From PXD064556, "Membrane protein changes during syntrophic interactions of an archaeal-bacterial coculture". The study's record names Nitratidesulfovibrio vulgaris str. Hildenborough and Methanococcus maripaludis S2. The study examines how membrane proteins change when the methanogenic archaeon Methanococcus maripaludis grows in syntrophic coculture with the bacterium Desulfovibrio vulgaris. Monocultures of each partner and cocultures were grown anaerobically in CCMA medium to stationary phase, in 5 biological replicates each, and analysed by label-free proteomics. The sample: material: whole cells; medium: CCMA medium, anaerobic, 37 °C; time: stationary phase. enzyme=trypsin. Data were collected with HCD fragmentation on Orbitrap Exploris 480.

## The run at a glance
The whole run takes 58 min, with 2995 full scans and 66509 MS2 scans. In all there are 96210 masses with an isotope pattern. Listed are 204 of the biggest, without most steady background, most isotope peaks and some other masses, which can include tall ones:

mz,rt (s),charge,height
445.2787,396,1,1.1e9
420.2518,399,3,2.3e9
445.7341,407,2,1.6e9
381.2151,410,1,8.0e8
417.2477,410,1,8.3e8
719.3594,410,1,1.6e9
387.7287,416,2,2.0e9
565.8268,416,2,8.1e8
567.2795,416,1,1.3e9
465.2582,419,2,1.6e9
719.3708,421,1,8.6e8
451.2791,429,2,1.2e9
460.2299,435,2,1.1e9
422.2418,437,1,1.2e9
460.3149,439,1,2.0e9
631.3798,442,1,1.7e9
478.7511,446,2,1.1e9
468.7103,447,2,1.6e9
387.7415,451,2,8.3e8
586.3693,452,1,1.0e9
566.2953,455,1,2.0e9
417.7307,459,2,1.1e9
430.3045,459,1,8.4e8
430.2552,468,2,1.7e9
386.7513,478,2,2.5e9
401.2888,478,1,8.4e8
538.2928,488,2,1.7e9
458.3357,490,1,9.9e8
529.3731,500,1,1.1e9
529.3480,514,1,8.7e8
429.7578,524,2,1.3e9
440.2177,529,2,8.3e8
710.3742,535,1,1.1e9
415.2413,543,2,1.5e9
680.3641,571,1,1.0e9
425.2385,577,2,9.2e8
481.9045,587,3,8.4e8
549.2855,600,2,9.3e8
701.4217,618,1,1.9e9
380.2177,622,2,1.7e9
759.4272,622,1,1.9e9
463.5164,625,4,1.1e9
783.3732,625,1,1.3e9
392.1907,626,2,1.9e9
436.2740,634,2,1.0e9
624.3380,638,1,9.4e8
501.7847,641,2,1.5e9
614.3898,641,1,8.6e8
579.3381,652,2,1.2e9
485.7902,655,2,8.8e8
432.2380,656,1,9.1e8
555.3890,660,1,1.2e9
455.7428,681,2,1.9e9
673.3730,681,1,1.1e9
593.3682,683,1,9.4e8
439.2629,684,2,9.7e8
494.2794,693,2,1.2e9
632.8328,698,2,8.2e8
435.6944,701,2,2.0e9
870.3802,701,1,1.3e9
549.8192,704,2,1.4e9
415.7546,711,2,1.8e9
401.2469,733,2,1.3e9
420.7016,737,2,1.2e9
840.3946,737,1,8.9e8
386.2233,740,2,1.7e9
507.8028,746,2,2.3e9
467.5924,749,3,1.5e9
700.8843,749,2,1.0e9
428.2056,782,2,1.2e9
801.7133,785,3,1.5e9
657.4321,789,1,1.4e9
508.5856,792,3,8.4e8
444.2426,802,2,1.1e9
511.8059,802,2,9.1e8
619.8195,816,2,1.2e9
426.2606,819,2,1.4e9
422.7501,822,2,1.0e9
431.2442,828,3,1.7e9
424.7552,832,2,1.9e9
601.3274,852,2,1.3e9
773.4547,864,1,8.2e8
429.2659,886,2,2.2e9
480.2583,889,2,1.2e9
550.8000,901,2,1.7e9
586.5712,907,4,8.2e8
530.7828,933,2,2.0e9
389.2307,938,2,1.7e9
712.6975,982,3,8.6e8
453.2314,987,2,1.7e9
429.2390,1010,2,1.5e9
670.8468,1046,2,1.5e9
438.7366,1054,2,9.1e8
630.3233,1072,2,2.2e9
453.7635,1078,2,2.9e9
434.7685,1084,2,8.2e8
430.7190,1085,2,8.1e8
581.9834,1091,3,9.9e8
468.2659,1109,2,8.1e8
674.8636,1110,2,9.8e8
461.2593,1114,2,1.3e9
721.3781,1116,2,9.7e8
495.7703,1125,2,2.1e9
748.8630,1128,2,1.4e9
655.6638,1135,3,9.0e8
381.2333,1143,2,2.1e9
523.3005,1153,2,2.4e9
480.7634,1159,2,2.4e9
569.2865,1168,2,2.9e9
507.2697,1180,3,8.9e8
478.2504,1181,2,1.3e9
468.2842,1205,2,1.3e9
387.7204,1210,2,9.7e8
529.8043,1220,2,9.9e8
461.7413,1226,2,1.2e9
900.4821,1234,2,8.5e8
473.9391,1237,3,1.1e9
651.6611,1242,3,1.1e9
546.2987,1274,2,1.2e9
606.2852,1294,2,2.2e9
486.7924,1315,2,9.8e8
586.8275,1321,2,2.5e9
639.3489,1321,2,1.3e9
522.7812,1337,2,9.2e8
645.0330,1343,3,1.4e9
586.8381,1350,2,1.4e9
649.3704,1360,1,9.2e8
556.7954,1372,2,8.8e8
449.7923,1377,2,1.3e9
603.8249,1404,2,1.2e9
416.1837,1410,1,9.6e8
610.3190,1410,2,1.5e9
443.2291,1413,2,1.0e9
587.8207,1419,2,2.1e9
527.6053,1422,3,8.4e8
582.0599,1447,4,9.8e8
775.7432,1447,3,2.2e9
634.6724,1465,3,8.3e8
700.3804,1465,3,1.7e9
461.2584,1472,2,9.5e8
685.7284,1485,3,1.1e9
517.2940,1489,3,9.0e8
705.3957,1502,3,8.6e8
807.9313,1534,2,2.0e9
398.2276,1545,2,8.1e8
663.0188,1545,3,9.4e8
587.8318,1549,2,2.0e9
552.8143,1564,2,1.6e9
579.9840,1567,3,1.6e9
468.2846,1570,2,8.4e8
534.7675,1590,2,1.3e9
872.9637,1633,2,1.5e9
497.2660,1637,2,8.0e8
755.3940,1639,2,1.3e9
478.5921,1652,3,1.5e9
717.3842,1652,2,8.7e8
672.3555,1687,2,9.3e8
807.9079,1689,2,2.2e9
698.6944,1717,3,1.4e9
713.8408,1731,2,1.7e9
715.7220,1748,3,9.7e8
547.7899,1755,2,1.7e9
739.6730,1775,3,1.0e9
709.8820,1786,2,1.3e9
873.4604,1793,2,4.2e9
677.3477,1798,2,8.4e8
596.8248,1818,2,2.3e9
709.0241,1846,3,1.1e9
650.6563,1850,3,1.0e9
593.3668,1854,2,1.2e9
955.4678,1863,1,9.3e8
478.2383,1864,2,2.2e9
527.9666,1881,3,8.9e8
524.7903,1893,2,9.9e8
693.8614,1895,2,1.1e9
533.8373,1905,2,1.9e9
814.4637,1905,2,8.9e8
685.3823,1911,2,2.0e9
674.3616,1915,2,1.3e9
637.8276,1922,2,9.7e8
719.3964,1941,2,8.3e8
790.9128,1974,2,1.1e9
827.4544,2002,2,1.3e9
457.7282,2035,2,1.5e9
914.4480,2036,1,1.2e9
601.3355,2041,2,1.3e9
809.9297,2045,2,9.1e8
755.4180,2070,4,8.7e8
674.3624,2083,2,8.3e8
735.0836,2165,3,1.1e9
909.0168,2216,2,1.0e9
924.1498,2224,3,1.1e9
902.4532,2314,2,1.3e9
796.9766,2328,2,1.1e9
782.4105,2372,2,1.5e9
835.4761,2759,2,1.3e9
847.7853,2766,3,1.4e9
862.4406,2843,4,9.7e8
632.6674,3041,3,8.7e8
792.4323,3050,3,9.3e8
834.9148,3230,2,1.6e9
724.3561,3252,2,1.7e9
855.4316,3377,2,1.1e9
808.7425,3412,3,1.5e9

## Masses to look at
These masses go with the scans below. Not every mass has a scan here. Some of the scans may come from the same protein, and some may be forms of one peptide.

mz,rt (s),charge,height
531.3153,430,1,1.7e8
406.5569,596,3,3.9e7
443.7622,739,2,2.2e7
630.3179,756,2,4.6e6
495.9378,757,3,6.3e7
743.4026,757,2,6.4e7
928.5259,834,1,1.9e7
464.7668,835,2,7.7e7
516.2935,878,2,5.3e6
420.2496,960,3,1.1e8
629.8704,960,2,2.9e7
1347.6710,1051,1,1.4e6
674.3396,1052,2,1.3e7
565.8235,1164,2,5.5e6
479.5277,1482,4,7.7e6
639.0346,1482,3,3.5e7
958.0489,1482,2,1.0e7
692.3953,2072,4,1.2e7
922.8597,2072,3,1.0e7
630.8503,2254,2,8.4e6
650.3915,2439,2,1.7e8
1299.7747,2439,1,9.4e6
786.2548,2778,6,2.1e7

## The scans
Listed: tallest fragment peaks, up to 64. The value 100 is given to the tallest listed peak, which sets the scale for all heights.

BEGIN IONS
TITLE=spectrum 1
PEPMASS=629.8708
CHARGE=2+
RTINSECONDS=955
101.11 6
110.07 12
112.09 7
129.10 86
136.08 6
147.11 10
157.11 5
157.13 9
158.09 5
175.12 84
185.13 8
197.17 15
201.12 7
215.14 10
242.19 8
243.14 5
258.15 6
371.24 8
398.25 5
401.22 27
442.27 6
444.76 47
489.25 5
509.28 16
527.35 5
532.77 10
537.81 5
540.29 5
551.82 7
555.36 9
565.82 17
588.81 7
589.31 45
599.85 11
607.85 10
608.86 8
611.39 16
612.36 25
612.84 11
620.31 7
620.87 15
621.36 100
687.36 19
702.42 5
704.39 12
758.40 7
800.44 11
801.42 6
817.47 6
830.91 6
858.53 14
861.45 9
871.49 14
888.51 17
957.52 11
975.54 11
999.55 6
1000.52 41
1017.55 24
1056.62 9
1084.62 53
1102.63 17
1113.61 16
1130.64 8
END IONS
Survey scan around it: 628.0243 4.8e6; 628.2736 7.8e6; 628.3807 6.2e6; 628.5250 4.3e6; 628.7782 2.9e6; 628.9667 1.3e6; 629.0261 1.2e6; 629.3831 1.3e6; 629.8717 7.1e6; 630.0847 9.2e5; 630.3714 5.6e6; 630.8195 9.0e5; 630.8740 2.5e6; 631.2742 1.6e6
Ion assignments:
  175.12 y1 +R
  401.22 y3 +PE
  704.39 y5 +FR
  817.47 y6 +I
  888.51 y7 +A
  444.76 y7²⁺
  1017.55 y8 +E
  509.28 y8²⁺
  1130.64 y9 +I
  565.82 y9²⁺
  242.19 b2 +KI
  371.24 b3 +E
  442.27 b4 +A
  555.36 b5 +I
  702.42 b6 +F
  858.53 b7 +R
  1084.62 b9 +PE
  157.11 y1-H2O
  158.09 y1-NH3
  540.29 y4-NH3
  687.36 y5-NH3
  800.44 y6-NH3
  871.49 y7-NH3
  999.55 y8-H2O
  1000.52 y8-NH3
  1113.61 y9-NH3
  101.11 a1
  527.35 a5
  1056.62 a9
  621.36 precursor-NH3²⁺
  157.13 int(AI-CO)
  185.13 int(AI)
  215.14 int(IE-CO)
  243.14 int(IE)
  112.09 immonium R-NH3
Leading candidate: KIEAIFRPER (almost certain, 99%)
From: Nitrogen regulatory protein P-II (glnB, Q6M151, Methanococcus maripaludis)

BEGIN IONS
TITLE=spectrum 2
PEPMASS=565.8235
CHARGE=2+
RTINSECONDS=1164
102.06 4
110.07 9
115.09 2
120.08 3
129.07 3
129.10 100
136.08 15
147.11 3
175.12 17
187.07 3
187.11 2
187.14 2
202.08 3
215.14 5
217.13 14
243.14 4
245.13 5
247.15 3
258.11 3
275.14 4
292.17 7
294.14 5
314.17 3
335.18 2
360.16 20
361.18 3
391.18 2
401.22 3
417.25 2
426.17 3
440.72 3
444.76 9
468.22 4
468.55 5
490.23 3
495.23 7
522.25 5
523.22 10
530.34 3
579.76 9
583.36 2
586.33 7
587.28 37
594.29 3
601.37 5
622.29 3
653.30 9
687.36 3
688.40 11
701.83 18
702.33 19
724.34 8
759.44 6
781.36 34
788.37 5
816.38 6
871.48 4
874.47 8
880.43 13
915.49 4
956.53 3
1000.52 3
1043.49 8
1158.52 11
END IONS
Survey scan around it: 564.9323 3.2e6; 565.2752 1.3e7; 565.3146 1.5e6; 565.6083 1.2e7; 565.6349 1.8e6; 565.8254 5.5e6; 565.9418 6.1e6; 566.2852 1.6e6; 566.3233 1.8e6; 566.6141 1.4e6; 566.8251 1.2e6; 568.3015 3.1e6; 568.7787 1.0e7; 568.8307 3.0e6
Compared with scan 1, this peptide measures about 128.09 Da lighter. The peaks in common include scan 1's y1, y3 and y7²⁺. Shifted by that mass: that scan's b3 to 243.14 (b2 here), b4 to 314.17 (b3 here), b9 to 956.53 (b8 here).
Ion assignments:
  175.12 y1 +R
  401.22 y3 +PE
  444.76 y7²⁺
  243.14 b2 +IE
  314.17 b3 +A
  956.53 b8
  687.36 y5-NH3
  871.48 y7-NH3
  1000.52 y8-NH3
  215.14 a2
  102.06 immonium E
  120.08 immonium F
Leading candidate: IEAIFRPER (highly likely, 90%)
From: Nitrogen regulatory protein P-II (glnB, Q6M151, Methanococcus maripaludis)
Probable co-eluting peptide: YKPFDYVGHPEADR, charge 3, m/z 565.27; its peaks: b2 292.17, y4 490.23, y5 587.28, y6 724.34, y7 781.36, y8 880.43, y9 1043.49, y10 1158.52

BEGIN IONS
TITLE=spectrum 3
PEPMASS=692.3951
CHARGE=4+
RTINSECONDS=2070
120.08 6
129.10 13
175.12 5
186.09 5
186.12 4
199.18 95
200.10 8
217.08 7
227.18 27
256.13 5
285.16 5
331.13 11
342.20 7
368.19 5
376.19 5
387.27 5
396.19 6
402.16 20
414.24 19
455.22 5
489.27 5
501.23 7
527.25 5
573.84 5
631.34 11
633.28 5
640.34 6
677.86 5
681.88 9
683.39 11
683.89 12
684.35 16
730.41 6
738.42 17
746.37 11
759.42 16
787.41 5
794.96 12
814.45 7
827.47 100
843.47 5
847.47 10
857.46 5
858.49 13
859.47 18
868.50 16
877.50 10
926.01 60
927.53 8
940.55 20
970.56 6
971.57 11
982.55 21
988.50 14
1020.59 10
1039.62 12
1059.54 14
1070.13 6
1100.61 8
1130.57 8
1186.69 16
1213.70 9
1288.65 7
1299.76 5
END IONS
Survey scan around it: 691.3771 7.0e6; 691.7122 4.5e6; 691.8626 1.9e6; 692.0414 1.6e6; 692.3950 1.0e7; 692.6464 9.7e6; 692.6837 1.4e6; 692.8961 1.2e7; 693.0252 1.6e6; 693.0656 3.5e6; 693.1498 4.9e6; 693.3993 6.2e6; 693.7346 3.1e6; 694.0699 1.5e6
Ion assignments:
  175.12 y1 +R
  387.27 y3 +VI
  631.34 y5 +ED
  730.41 y6 +V
  827.47 y7 +P
  414.24 y7²⁺
  940.55 y8 +I
  1039.62 y9 +V
  1186.69 y10 +F
  877.50 y16²⁺
  1020.59 y19²⁺ +TGK
  1070.13 y20²⁺ +V
  847.47 y24³⁺
  227.18 b2 +LI
  970.56 b19²⁺
  868.50 y16-H2O²⁺
  199.18 a2
  186.09 int(NA)
  186.12 int(GK)
  217.08 int(SE)
  285.16 int(NAV)
  331.13 int(SEN)
  402.16 int(SENA)
  455.22 int(PGDGK)
  120.08 immonium F
Leading candidate: LISENAVTGKPGDGKIFVIPVEDVIR (almost certain, 99%)
From: Nitrogen regulatory protein P-II (glnB, Q6M151, Methanococcus maripaludis)

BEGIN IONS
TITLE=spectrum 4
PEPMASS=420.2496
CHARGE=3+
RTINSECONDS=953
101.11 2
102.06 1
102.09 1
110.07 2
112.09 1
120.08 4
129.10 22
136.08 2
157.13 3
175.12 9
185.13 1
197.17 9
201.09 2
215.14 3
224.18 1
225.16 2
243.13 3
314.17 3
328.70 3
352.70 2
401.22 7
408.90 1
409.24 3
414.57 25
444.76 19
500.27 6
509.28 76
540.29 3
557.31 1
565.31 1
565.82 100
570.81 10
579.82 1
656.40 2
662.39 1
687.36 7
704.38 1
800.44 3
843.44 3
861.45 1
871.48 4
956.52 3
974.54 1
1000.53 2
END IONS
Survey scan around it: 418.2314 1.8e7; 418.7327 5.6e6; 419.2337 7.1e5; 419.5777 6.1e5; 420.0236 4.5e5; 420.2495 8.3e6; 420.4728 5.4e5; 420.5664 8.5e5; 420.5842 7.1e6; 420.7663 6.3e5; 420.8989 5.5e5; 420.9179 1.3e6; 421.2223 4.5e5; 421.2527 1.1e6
The same neutral mass as scan 1, at another charge and at about the same time. Recurring here: that scan's y1, y3, y5, y7²⁺, y8²⁺ and y9²⁺.
Ion assignments:
  175.12 y1 +R
  401.22 y3 +PE
  557.31 y4 +R
  704.38 y5 +F
  352.70 y5²⁺
  409.24 y6²⁺ +I
  444.76 y7²⁺ +A
  509.28 y8²⁺ +E
  565.82 y9²⁺ +I
  540.29 y4-NH3
  687.36 y5-NH3
  800.44 y6-NH3
  871.48 y7-NH3
  1000.53 y8-NH3
  500.27 y8-H2O²⁺
  224.18 b2-H2O
  225.16 b2-NH3
  101.11 a1
  414.57 precursor-NH3³⁺
  157.13 int(AI-CO)
  185.13 int(AI)
  201.09 int(EA)
  215.14 int(IE-CO)
  243.13 int(IE)
  314.17 int(IEA)
  102.06 immonium E
  112.09 immonium R-NH3
  120.08 immonium F
Leading candidate: KIEAIFRPER (almost certain, 99%)
From: Nitrogen regulatory protein P-II (glnB, Q6M151, Methanococcus maripaludis)

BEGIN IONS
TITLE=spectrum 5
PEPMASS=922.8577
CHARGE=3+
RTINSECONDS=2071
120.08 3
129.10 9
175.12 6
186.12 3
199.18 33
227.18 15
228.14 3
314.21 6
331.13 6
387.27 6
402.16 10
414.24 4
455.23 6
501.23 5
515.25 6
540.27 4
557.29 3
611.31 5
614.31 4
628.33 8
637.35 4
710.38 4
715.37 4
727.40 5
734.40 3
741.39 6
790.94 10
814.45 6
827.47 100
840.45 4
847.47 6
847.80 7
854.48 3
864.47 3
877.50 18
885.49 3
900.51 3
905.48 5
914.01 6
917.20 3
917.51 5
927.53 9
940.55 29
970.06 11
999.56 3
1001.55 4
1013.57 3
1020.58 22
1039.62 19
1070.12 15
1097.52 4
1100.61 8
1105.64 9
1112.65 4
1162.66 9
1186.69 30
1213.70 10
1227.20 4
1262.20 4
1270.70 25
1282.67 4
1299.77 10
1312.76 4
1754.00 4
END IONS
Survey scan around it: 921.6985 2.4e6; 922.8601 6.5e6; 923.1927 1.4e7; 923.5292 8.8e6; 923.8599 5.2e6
The same neutral mass as scan 3, in a different charge state and at about the same time. The peaks in common include scan 3's y7, y7²⁺, y8, y9, y10, y16²⁺, y19²⁺ and y20²⁺.
Ion assignments:
  175.12 y1 +R
  387.27 y3 +VI
  827.47 y7
  414.24 y7²⁺
  940.55 y8 +I
  1039.62 y9 +V
  1186.69 y10 +F
  1299.77 y11 +I
  1754.00 y16
  877.50 y16²⁺
  970.06 y18²⁺ +GK
  1020.58 y19²⁺ +T
  1070.12 y20²⁺ +V
  1105.64 y21²⁺ +A
  1162.66 y22²⁺ +N
  1270.70 y24²⁺ +SE
  227.18 b2 +LI
  314.21 b3 +S
  557.29 b5 +EN
  628.33 b6 +A
  727.40 b7 +V
  1013.57 b10 +TGK
  1282.67 b13 +PGD
  734.40 b15²⁺ +GK
  790.94 b16²⁺ +I
  864.47 b17²⁺ +F
  914.01 b18²⁺ +V
  614.31 y5-NH3
  540.27 b5-NH3
  611.31 b6-NH3
  710.38 b7-NH3
  199.18 a2
  186.12 int(GK)
  331.13 int(SEN)
  402.16 int(SENA)
  455.23 int(PGDGK)
  120.08 immonium F
Leading candidate: LISENAVTGKPGDGKIFVIPVEDVIR (almost certain, 99%)
From: Nitrogen regulatory protein P-II (glnB, Q6M151, Methanococcus maripaludis)

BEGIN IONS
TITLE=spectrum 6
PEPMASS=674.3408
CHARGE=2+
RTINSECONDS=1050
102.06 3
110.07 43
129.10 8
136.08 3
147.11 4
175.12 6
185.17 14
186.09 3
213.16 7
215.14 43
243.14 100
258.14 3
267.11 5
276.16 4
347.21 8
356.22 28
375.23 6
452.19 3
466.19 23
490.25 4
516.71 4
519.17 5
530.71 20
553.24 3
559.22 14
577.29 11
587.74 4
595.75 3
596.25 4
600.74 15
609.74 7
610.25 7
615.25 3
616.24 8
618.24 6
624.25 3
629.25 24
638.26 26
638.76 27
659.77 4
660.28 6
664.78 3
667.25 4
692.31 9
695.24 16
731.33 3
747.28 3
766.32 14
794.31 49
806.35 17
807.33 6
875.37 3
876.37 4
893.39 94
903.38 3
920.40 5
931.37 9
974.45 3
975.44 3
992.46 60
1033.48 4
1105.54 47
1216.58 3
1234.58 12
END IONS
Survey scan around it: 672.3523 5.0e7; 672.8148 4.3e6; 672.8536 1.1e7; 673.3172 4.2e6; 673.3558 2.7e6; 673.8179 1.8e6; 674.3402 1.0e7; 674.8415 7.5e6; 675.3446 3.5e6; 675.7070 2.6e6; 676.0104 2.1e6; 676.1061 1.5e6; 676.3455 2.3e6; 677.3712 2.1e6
Ion assignments:
  147.11 y1 +K
  276.16 y2 +E
  375.23 y3 +V
  490.25 y4 +D
  577.29 y5 +S
  692.31 y6 +D
  806.35 y7 +N
  893.39 y8 +S
  992.46 y9 +V
  1105.54 y10 +I
  1234.58 y11 +E
  243.14 b2 +IE
  356.22 b3 +I
  129.10 y1-H2O
  258.14 y2-H2O
  875.37 y8-H2O
  876.37 y8-NH3
  974.45 y9-H2O
  975.44 y9-NH3
  1216.58 y11-H2O
  215.14 a2
  185.17 int(IV-CO)
  213.16 int(IV)
  102.06 immonium E
Leading candidate: IEIVSNDSDVEK (almost certain, 99%)
From: Nitrogen regulatory protein P-II (glnB, Q6M151, Methanococcus maripaludis)

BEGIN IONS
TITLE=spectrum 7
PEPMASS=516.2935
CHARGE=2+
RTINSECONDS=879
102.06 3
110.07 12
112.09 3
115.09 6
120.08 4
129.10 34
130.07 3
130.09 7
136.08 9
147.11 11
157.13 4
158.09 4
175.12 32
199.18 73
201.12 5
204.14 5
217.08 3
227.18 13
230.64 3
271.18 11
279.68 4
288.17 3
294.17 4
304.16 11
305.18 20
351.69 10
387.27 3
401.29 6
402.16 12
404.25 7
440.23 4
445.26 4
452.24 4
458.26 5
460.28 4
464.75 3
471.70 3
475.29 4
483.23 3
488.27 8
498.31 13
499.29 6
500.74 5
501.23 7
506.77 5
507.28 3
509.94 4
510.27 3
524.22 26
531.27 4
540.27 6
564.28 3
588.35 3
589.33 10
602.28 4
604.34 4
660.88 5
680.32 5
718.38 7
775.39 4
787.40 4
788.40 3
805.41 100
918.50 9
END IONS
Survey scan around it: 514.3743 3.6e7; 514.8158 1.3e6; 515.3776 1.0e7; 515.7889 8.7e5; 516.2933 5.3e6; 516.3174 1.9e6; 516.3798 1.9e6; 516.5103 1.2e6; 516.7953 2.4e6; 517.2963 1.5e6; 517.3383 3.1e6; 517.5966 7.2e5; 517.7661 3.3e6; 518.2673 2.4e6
Ion assignments:
  147.11 y1 +K
  204.14 y2 +G
  305.18 y3 +T
  404.25 y4 +V
  475.29 y5 +A
  589.33 y6 +N
  718.38 y7 +E
  805.41 y8 +S
  918.50 y9 +I
  227.18 b2 +LI
  129.10 y1-H2O
  130.09 y1-NH3
  458.26 y5-NH3
  787.40 y8-H2O
  199.18 a2
  201.12 int(IS)
  217.08 int(SE)
  402.16 int(SENA)
  102.06 immonium E
Leading candidate: LISENAVTGK (about even, 50%) or IISENAVTGK (about even, 50%)
The sequence fits with Ile and with Leu.
From: Nitrogen regulatory protein P-II (glnB, Q6M151, Methanococcus maripaludis)

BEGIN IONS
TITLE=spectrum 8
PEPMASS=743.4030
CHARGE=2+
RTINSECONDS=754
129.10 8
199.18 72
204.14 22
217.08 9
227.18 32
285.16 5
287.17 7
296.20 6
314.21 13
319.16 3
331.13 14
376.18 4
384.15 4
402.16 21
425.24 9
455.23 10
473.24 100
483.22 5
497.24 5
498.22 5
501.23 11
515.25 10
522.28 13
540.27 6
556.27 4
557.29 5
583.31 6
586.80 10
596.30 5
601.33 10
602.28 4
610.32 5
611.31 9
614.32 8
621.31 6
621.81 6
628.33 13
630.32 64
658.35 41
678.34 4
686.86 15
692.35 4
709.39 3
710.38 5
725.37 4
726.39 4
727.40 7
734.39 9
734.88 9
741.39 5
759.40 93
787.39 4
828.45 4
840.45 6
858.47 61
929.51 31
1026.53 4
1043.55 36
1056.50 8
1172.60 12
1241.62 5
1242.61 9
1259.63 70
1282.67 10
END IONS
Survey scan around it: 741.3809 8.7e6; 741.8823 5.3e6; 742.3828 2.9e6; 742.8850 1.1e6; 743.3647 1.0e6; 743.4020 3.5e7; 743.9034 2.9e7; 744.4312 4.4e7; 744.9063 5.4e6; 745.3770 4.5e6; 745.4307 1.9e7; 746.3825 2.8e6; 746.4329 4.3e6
Ion assignments:
  204.14 y2 +GK
  319.16 y3 +D
  376.18 y4 +G
  473.24 y5 +P
  601.33 y6 +K
  658.35 y7 +G
  759.40 y8 +T
  858.47 y9 +V
  929.51 y10 +A
  1043.55 y11 +N
  522.28 y11²⁺
  1172.60 y12 +E
  586.80 y12²⁺
  1259.63 y13 +S
  630.32 y13²⁺
  686.86 y14²⁺ +I
  227.18 b2 +LI
  314.21 b3 +S
  557.29 b5 +EN
  628.33 b6 +A
  727.40 b7 +V
  828.45 b8 +T
  1282.67 b13
  129.10 y1-H2O
  455.23 y5-H2O
  741.39 y8-H2O
  1026.53 y11-NH3
  1241.62 y13-H2O
  1242.61 y13-NH3
  621.31 y13-H2O²⁺
  621.81 y13-NH3²⁺
  678.34 y14-NH3²⁺
  296.20 b3-H2O
  425.24 b4-H2O
  540.27 b5-NH3
  610.32 b6-H2O
  611.31 b6-NH3
  709.39 b7-H2O
  710.38 b7-NH3
  199.18 a2
  734.39 precursor-H2O²⁺
  734.88 precursor-NH3²⁺
  217.08 int(SE)
  285.16 int(NAV)
  287.17 int(TGK)
  331.13 int(SEN)
  402.16 int(SENA)
Leading candidate: LISENAVTGKPGDGK (about even, 50%) or IISENAVTGKPGDGK (about even, 50%)
The sequence fits with Ile and with Leu.
From: Nitrogen regulatory protein P-II (glnB, Q6M151, Methanococcus maripaludis)

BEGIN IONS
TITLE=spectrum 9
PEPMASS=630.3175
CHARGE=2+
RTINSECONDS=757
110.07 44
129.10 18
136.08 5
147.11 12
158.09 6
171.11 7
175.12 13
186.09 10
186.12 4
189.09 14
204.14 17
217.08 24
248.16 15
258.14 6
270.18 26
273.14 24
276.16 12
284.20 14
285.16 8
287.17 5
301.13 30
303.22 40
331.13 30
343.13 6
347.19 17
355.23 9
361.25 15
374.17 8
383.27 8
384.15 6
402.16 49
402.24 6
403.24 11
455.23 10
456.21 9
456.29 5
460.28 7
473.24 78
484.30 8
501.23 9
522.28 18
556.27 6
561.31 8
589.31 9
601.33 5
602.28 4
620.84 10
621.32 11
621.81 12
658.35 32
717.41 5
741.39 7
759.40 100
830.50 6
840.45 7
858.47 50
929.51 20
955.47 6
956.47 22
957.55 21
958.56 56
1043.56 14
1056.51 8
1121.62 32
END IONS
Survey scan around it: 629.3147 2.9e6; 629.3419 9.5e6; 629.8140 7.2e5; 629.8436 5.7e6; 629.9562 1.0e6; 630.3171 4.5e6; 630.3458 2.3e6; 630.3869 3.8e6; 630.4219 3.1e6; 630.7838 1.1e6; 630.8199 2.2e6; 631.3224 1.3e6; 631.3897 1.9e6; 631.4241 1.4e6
Ion assignments:
  147.11 y1 +K
  204.14 y2 +G
  473.24 y5 +PGD
  601.33 y6 +K
  658.35 y7 +G
  759.40 y8 +T
  858.47 y9 +V
  929.51 y10 +A
  1043.56 y11 +N
  522.28 y11²⁺
  217.08 b2 +SE
  331.13 b3 +N
  402.16 b4 +A
  501.23 b5 +V
  602.28 b6 +T
  1056.51 b11
  129.10 y1-H2O
  186.12 y2-H2O
  455.23 y5-H2O
  456.21 y5-NH3
  741.39 y8-H2O
  384.15 b4-H2O
  189.09 a2
  374.17 a4
  158.09 int(NA-CO)
  171.11 int(AV)
  186.09 int(NA)
  258.14 int(VTG)
  285.16 int(NAV)
  287.17 int(TGK)
Leading candidate: SENAVTGKPGDGK (almost certain, 99%)
From: Nitrogen regulatory protein P-II (glnB, Q6M151, Methanococcus maripaludis)

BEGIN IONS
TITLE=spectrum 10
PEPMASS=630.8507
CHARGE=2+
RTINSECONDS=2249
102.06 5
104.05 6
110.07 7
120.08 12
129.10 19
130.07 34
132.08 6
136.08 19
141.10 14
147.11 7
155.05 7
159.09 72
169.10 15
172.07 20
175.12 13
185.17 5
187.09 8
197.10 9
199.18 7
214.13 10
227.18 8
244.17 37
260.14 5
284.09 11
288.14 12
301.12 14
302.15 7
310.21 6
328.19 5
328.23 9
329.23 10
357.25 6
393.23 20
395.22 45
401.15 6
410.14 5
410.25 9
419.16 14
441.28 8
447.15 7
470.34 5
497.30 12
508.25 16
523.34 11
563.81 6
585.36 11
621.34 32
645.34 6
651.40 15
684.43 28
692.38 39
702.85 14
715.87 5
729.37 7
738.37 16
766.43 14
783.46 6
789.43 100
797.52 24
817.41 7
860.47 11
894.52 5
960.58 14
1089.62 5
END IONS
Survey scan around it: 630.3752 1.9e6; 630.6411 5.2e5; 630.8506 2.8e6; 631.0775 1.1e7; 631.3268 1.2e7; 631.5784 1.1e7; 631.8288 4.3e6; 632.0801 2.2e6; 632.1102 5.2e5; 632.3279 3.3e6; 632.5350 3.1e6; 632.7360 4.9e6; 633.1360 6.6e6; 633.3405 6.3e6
Ion assignments:
  147.11 y1 +K
  244.17 y2 +P
  357.25 y3 +L
  470.34 y4 +L
  585.36 y5 +D
  684.43 y6 +V
  797.52 y7 +L
  960.58 y8 +Y
  1089.62 y9 +E
  172.07 b2 +GN
  301.12 b3 +E
  129.10 y1-H2O
  155.05 b2-NH3
  284.09 b3-NH3
  447.15 b4-NH3
  328.19 int(LVD)
  102.06 immonium E
  136.08 immonium Y
Leading candidate: GNEYLVDLLPK (almost certain, 99%)
From: Nitrogen regulatory protein P-II (glnB, Q6M151, Methanococcus maripaludis)
Probable co-eluting peptide: GRPVLQDKTMYDAWAPALDAFR, charge 4, m/z 631.08; its peaks: y1 175.12, b2 214.13, y3 393.23, b4 410.25, y4 508.25, b5 523.34, y5 621.34, b6 651.40, y6 692.38, b7 766.43, y7 789.43, y8 860.47, b8 894.52

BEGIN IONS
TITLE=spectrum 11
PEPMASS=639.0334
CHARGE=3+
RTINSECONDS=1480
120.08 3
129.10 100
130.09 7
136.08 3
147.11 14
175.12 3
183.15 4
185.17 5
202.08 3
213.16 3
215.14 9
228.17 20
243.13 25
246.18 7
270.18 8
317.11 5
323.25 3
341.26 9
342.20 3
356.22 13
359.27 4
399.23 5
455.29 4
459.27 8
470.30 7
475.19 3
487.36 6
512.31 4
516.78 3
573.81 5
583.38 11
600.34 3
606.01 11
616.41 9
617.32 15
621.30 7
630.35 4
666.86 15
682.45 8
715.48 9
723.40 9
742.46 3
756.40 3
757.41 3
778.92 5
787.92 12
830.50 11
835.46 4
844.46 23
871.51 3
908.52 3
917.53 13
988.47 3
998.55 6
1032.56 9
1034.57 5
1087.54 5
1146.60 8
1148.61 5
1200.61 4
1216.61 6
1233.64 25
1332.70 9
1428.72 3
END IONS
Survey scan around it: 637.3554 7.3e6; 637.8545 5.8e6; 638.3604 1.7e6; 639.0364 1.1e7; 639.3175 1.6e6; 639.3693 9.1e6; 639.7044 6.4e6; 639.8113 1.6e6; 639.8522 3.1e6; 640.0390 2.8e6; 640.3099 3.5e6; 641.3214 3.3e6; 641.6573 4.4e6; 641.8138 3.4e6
Ion assignments:
  147.11 y1 +K
  246.18 y2 +V
  359.27 y3 +I
  487.36 y4 +K
  616.41 y5 +E
  715.48 y6 +V
  830.50 y7 +D
  917.53 y8 +S
  459.27 y8²⁺
  1032.56 y9 +D
  516.78 y9²⁺
  1146.60 y10 +N
  573.81 y10²⁺
  1233.64 y11 +S
  617.32 y11²⁺
  1332.70 y12 +V
  666.86 y12²⁺
  723.40 y13²⁺ +I
  787.92 y14²⁺ +E
  844.46 y15²⁺ +I
  908.52 y16²⁺ +K
  606.01 y16³⁺
  228.17 b2 +VK
  341.26 b3 +I
  470.30 b4 +E
  583.38 b5 +I
  682.45 b6 +V
  998.55 b9 +SND
  1200.61 b11 +SD
  1428.72 b13 +VE
  778.92 b14²⁺ +K
  835.46 b15²⁺ +I
  129.10 y1-H2O
  130.09 y1-NH3
  1216.61 y11-NH3
  323.25 b3-H2O
  185.17 int(IV-CO)
  202.08 int(SN)
  213.16 int(IV)
  215.14 int(IE-CO)
  243.13 int(IE)
  317.11 int(SND)
  342.20 int(EIV)
  356.22 int(IEI)
  455.29 int(IEIV)
Leading candidate: VKIEIVSNDSDVEKIVK (almost certain, 99%)
From: Nitrogen regulatory protein P-II (glnB, Q6M151, Methanococcus maripaludis)

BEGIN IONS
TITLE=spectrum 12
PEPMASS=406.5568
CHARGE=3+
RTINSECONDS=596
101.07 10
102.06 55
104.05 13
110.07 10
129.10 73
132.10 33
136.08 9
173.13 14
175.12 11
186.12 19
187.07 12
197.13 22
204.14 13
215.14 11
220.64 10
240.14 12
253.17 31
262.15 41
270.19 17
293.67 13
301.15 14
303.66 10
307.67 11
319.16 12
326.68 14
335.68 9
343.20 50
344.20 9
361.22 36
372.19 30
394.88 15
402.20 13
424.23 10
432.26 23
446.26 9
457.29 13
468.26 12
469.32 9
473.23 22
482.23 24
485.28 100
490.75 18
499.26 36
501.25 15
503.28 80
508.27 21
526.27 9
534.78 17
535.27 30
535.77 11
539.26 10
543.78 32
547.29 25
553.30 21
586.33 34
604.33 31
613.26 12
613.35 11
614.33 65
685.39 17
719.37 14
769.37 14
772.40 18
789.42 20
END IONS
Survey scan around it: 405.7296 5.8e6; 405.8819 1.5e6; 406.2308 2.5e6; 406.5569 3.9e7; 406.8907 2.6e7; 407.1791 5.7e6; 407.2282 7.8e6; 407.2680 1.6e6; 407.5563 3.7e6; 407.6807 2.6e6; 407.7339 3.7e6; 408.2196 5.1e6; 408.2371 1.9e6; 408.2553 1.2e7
Ion assignments:
  132.10 y1 +I
  446.26 y4 +KDA
  503.28 y5 +G
  604.33 y6 +T
  270.19 b2 +IR
  186.12 b3²⁺ +T
  485.28 b4 +N
  614.33 b5 +E
  307.67 b5²⁺
  772.40 b7 +TG
  508.27 b9²⁺ +KD
  543.78 b10²⁺ +A
  253.17 b2-NH3
  468.26 b4-NH3
  499.26 b9-H2O²⁺
  534.78 b10-H2O²⁺
  535.27 b10-NH3²⁺
  457.29 a4
  586.33 a5
  301.15 int(GKD)
  372.19 int(GKDA)
  402.20 int(TGKD)
  501.25 int(RTNE)
  102.06 immonium E
Leading candidate: IRTNETGKDAI (almost certain, 99%)
From: Nitrogen regulatory protein P-II (glnB, Q6M151, Methanococcus maripaludis)
Probable co-eluting peptide: ELEKATDAVSR, charge 3, m/z 406.88; its peaks: y1 175.12, y2 262.15, y3 361.22, y4 432.26, y5 547.29, y7 719.37

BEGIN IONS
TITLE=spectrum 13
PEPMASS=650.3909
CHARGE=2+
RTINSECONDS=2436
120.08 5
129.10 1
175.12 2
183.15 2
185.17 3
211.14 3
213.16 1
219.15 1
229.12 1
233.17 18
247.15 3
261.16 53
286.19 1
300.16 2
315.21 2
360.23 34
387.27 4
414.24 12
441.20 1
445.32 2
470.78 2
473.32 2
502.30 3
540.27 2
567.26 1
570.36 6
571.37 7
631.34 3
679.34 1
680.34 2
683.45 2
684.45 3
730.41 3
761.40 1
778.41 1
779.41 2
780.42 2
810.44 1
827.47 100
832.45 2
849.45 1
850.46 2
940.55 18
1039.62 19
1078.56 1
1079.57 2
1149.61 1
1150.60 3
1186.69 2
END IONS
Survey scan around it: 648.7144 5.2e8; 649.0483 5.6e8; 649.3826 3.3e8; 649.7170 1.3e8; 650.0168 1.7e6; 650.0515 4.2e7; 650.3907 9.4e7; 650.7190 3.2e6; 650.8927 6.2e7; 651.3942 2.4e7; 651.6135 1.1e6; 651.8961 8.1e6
Relative to scan 5, this peptide measures about 1466.78 Da lighter. The peaks in common include scan 5's y1, y3, y7, y7²⁺, y8, y9 and y10.
Ion assignments:
  175.12 y1 +R
  387.27 y3 +VI
  502.30 y4 +D
  631.34 y5 +E
  730.41 y6 +V
  827.47 y7 +P
  414.24 y7²⁺
  940.55 y8 +I
  470.78 y8²⁺
  1039.62 y9 +V
  1186.69 y10 +F
  261.16 b2 +IF
  360.23 b3 +V
  473.32 b4 +I
  570.36 b5 +P
  810.44 y7-NH3
  233.17 a2
  445.32 a4
  183.15 int(IP-CO)
  185.17 int(VI-CO)
  211.14 int(IP)
  213.16 int(VI)
  219.15 int(FV-CO)
  229.12 int(VE)
  247.15 int(FV)
  441.20 int(PVED)
  540.27 int(PVEDV)
  120.08 immonium F
Leading candidate: IFVIPVEDVIR (almost certain, 99%)
From: Nitrogen regulatory protein P-II (glnB, Q6M151, Methanococcus maripaludis)

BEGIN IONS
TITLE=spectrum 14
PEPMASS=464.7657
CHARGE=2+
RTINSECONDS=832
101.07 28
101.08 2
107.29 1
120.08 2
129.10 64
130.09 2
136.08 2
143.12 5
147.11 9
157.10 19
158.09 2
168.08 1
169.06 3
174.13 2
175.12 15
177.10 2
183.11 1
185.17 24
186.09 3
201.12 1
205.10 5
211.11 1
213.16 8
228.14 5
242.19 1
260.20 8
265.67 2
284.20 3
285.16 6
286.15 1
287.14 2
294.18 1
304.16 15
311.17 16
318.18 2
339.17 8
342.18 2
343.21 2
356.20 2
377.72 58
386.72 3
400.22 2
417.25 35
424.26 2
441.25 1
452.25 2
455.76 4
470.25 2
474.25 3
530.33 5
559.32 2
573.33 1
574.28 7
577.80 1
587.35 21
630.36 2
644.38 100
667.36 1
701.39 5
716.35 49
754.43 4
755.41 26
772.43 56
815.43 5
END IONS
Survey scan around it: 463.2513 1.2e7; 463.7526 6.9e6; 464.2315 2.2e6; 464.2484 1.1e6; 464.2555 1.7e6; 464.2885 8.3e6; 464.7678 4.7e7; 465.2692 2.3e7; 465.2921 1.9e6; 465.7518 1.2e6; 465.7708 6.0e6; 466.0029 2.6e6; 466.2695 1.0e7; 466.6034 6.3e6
Ion assignments:
  175.12 y1 +R
  304.16 y2 +E
  417.25 y3 +I
  530.33 y4 +I
  265.67 y4²⁺
  587.35 y5 +G
  294.18 y5²⁺
  644.38 y6 +G
  772.43 y7 +Q
  386.72 y7²⁺
  157.10 b2 +GV
  285.16 b3 +Q
  342.18 b4 +G
  158.09 y1-NH3
  286.15 y2-H2O
  287.14 y2-NH3
  400.22 y3-NH3
  754.43 y7-H2O
  755.41 y7-NH3
  377.72 y7-H2O²⁺
  129.10 a2
  455.76 precursor-H2O²⁺
  186.09 int(QG)
  228.14 int(VQ)
  284.20 int(GII)
  101.07 immonium Q
Leading candidate: GVQGGIIER (almost certain, 99%)
From: Nitrogen regulatory protein P-II (glnB, Q6M151, Methanococcus maripaludis)

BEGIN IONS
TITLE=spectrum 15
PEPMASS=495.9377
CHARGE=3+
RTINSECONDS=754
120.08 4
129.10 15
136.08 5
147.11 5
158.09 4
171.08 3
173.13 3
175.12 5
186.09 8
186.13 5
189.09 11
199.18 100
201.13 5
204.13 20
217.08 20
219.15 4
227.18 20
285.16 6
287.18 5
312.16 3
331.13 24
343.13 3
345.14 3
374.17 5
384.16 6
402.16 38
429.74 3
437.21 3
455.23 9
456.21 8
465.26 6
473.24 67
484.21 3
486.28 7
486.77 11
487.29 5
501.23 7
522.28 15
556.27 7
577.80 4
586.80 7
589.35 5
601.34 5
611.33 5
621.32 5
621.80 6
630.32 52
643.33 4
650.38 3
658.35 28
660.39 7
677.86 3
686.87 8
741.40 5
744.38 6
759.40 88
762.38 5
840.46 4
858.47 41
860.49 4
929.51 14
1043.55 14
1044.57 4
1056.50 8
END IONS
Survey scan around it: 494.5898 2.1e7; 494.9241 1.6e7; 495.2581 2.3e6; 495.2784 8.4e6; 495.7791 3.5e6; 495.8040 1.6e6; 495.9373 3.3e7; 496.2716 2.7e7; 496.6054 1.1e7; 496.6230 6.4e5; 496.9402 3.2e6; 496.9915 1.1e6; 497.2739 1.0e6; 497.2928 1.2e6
Ion assignments:
  147.11 y1 +K
  204.13 y2 +G
  473.24 y5 +PGD
  601.34 y6 +K
  658.35 y7 +G
  759.40 y8 +T
  858.47 y9 +V
  429.74 y9²⁺
  929.51 y10 +A
  465.26 y10²⁺
  1043.55 y11 +N
  522.28 y11²⁺
  586.80 y12²⁺ +E
  630.32 y13²⁺ +S
  686.87 y14²⁺ +I
  227.18 b2 +LI
  129.10 y1-H2O
  186.13 y2-H2O
  455.23 y5-H2O
  456.21 y5-NH3
  840.46 y9-H2O
  577.80 y12-H2O²⁺
  621.32 y13-H2O²⁺
  621.80 y13-NH3²⁺
  677.86 y14-H2O²⁺
  199.18 a2
  158.09 int(NA-CO)
  173.13 int(IS-CO)
  186.09 int(NA)
  189.09 int(SE-CO)
  201.13 int(IS)
  217.08 int(SE)
  285.16 int(NAV)
  331.13 int(SEN)
  402.16 int(SENA)
Leading candidate: LISENAVTGKPGDGK (about even, 50%) or IISENAVTGKPGDGK (about even, 50%)
The sequence fits with Ile and with Leu.
From: Nitrogen regulatory protein P-II (glnB, Q6M151, Methanococcus maripaludis)

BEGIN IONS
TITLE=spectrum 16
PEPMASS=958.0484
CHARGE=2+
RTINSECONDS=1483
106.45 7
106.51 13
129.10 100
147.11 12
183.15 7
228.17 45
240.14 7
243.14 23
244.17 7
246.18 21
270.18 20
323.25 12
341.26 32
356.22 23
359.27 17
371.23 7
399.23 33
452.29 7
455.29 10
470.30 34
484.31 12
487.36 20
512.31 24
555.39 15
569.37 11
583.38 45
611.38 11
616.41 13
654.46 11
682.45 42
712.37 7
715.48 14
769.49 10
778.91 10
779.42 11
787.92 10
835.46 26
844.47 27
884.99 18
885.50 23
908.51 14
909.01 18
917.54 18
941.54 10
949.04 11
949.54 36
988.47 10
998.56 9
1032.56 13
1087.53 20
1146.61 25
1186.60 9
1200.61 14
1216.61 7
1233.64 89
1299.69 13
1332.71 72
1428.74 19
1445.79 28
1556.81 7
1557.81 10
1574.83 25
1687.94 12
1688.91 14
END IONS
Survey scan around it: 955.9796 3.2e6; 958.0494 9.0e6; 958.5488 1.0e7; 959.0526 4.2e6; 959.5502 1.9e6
Same neutral mass as scan 11, at another charge and at about the same time. Shared peaks include scan 11's y8, y9, y10, y11, y12, y14²⁺, y15²⁺ and y16²⁺.
Ion assignments:
  147.11 y1 +K
  246.18 y2 +V
  359.27 y3 +I
  487.36 y4 +K
  616.41 y5 +E
  917.54 y8 +SDV
  1032.56 y9 +D
  1146.61 y10 +N
  1233.64 y11 +S
  1332.71 y12 +V
  1445.79 y13 +I
  1574.83 y14 +E
  787.92 y14²⁺
  844.47 y15²⁺ +I
  908.51 y16²⁺ +K
  228.17 b2 +VK
  341.26 b3 +I
  470.30 b4 +E
  583.38 b5 +I
  682.45 b6 +V
  769.49 b7 +S
  998.56 b9 +ND
  1200.61 b11 +SD
  1299.69 b12 +V
  1428.74 b13 +E
  1556.81 b14 +K
  778.91 b14²⁺
  835.46 b15²⁺ +I
  884.99 b16²⁺ +V
  129.10 y1-H2O
  1216.61 y11-NH3
  1557.81 y14-NH3
  323.25 b3-H2O
  452.29 b4-H2O
  555.39 a5
  654.46 a6
  949.04 precursor-H2O²⁺
  949.54 precursor-NH3²⁺
  243.14 int(IE)
  356.22 int(IEI)
  371.23 int(KIE)
  455.29 int(IEIV)
  484.31 int(KIEI)
  779.42 b14²⁺ 13C
  885.50 b16²⁺ 13C
  909.01 y16²⁺ 13C
Leading candidate: VKIEIVSNDSDVEKIVK (almost certain, 99%)
From: Nitrogen regulatory protein P-II (glnB, Q6M151, Methanococcus maripaludis)

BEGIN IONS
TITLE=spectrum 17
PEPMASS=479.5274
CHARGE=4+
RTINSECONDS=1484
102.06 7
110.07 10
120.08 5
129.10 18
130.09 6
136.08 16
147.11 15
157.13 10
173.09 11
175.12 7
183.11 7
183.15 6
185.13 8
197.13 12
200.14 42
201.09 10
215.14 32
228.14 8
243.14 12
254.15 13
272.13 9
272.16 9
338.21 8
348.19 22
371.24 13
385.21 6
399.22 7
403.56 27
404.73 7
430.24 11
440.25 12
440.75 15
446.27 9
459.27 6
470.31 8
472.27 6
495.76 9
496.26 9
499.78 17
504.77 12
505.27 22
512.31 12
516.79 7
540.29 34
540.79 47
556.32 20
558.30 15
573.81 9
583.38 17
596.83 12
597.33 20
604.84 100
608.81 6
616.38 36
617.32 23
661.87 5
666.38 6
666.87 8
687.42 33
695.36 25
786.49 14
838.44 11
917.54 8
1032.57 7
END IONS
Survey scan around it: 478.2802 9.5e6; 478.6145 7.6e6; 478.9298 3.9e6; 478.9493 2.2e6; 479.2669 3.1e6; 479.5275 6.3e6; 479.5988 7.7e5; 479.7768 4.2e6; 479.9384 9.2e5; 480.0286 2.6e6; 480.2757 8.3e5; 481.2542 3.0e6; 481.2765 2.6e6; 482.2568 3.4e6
Same neutral mass as scan 16, in a different charge state and at about the same time. Recurring here: scan 16's b4, b5, y1, y8 and y9.
Ion assignments:
  147.11 y1 +K
  917.54 y8
  459.27 y8²⁺
  1032.57 y9 +D
  516.79 y9²⁺
  573.81 y10²⁺ +N
  617.32 y11²⁺ +S
  666.87 y12²⁺ +V
  470.31 b4
  583.38 b5 +I
  499.78 b9²⁺
  129.10 y1-H2O
  130.09 y1-NH3
  608.81 y11-NH3²⁺
  102.06 immonium E
Leading candidate: VKIEIVSNDSDVEKIVK (highly likely, 90%)
From: Nitrogen regulatory protein P-II (glnB, Q6M151, Methanococcus maripaludis)
Probable co-eluting peptide: ATVAGLASLR, charge 2, m/z 479.79; its peaks: b2 173.09, y1 175.12, b3 272.16, y4 446.27, y6 616.38, y7 687.42, y8 786.49

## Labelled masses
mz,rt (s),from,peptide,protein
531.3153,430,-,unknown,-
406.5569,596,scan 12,IRTNETGKDAI,glnB
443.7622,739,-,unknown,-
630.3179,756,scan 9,SENAVTGKPGDGK,glnB
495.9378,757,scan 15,LISENAVTGKPGDGK (I or L uncertain),glnB
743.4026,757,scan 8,LISENAVTGKPGDGK (I or L uncertain),glnB
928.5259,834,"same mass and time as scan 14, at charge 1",GVQGGIIER,glnB
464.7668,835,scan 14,GVQGGIIER,glnB
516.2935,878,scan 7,LISENAVTGK (I or L uncertain),glnB
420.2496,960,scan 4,KIEAIFRPER,glnB
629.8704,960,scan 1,KIEAIFRPER,glnB
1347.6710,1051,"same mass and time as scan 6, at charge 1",IEIVSNDSDVEK,glnB
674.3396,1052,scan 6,IEIVSNDSDVEK,glnB
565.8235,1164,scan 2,IEAIFRPER,glnB
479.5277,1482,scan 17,VKIEIVSNDSDVEKIVK,glnB
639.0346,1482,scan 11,VKIEIVSNDSDVEKIVK,glnB
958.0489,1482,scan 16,VKIEIVSNDSDVEKIVK,glnB
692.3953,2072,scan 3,LISENAVTGKPGDGKIFVIPVEDVIR,glnB
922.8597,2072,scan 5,LISENAVTGKPGDGKIFVIPVEDVIR,glnB
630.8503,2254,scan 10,GNEYLVDLLPK,glnB
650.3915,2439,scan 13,IFVIPVEDVIR,glnB
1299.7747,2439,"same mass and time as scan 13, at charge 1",IFVIPVEDVIR,glnB
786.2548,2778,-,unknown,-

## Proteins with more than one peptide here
- Scans 1, 2, 3, 4, 5, 6, 7, 8, 9, 10, 11, 12, 13, 14, 15, 16 and 17: 12 peptides of Nitrogen regulatory protein P-II (glnB, Q6M151, Methanococcus maripaludis). These scans cover residues 3-12, 37-45 and 48-112 of its 112 residues.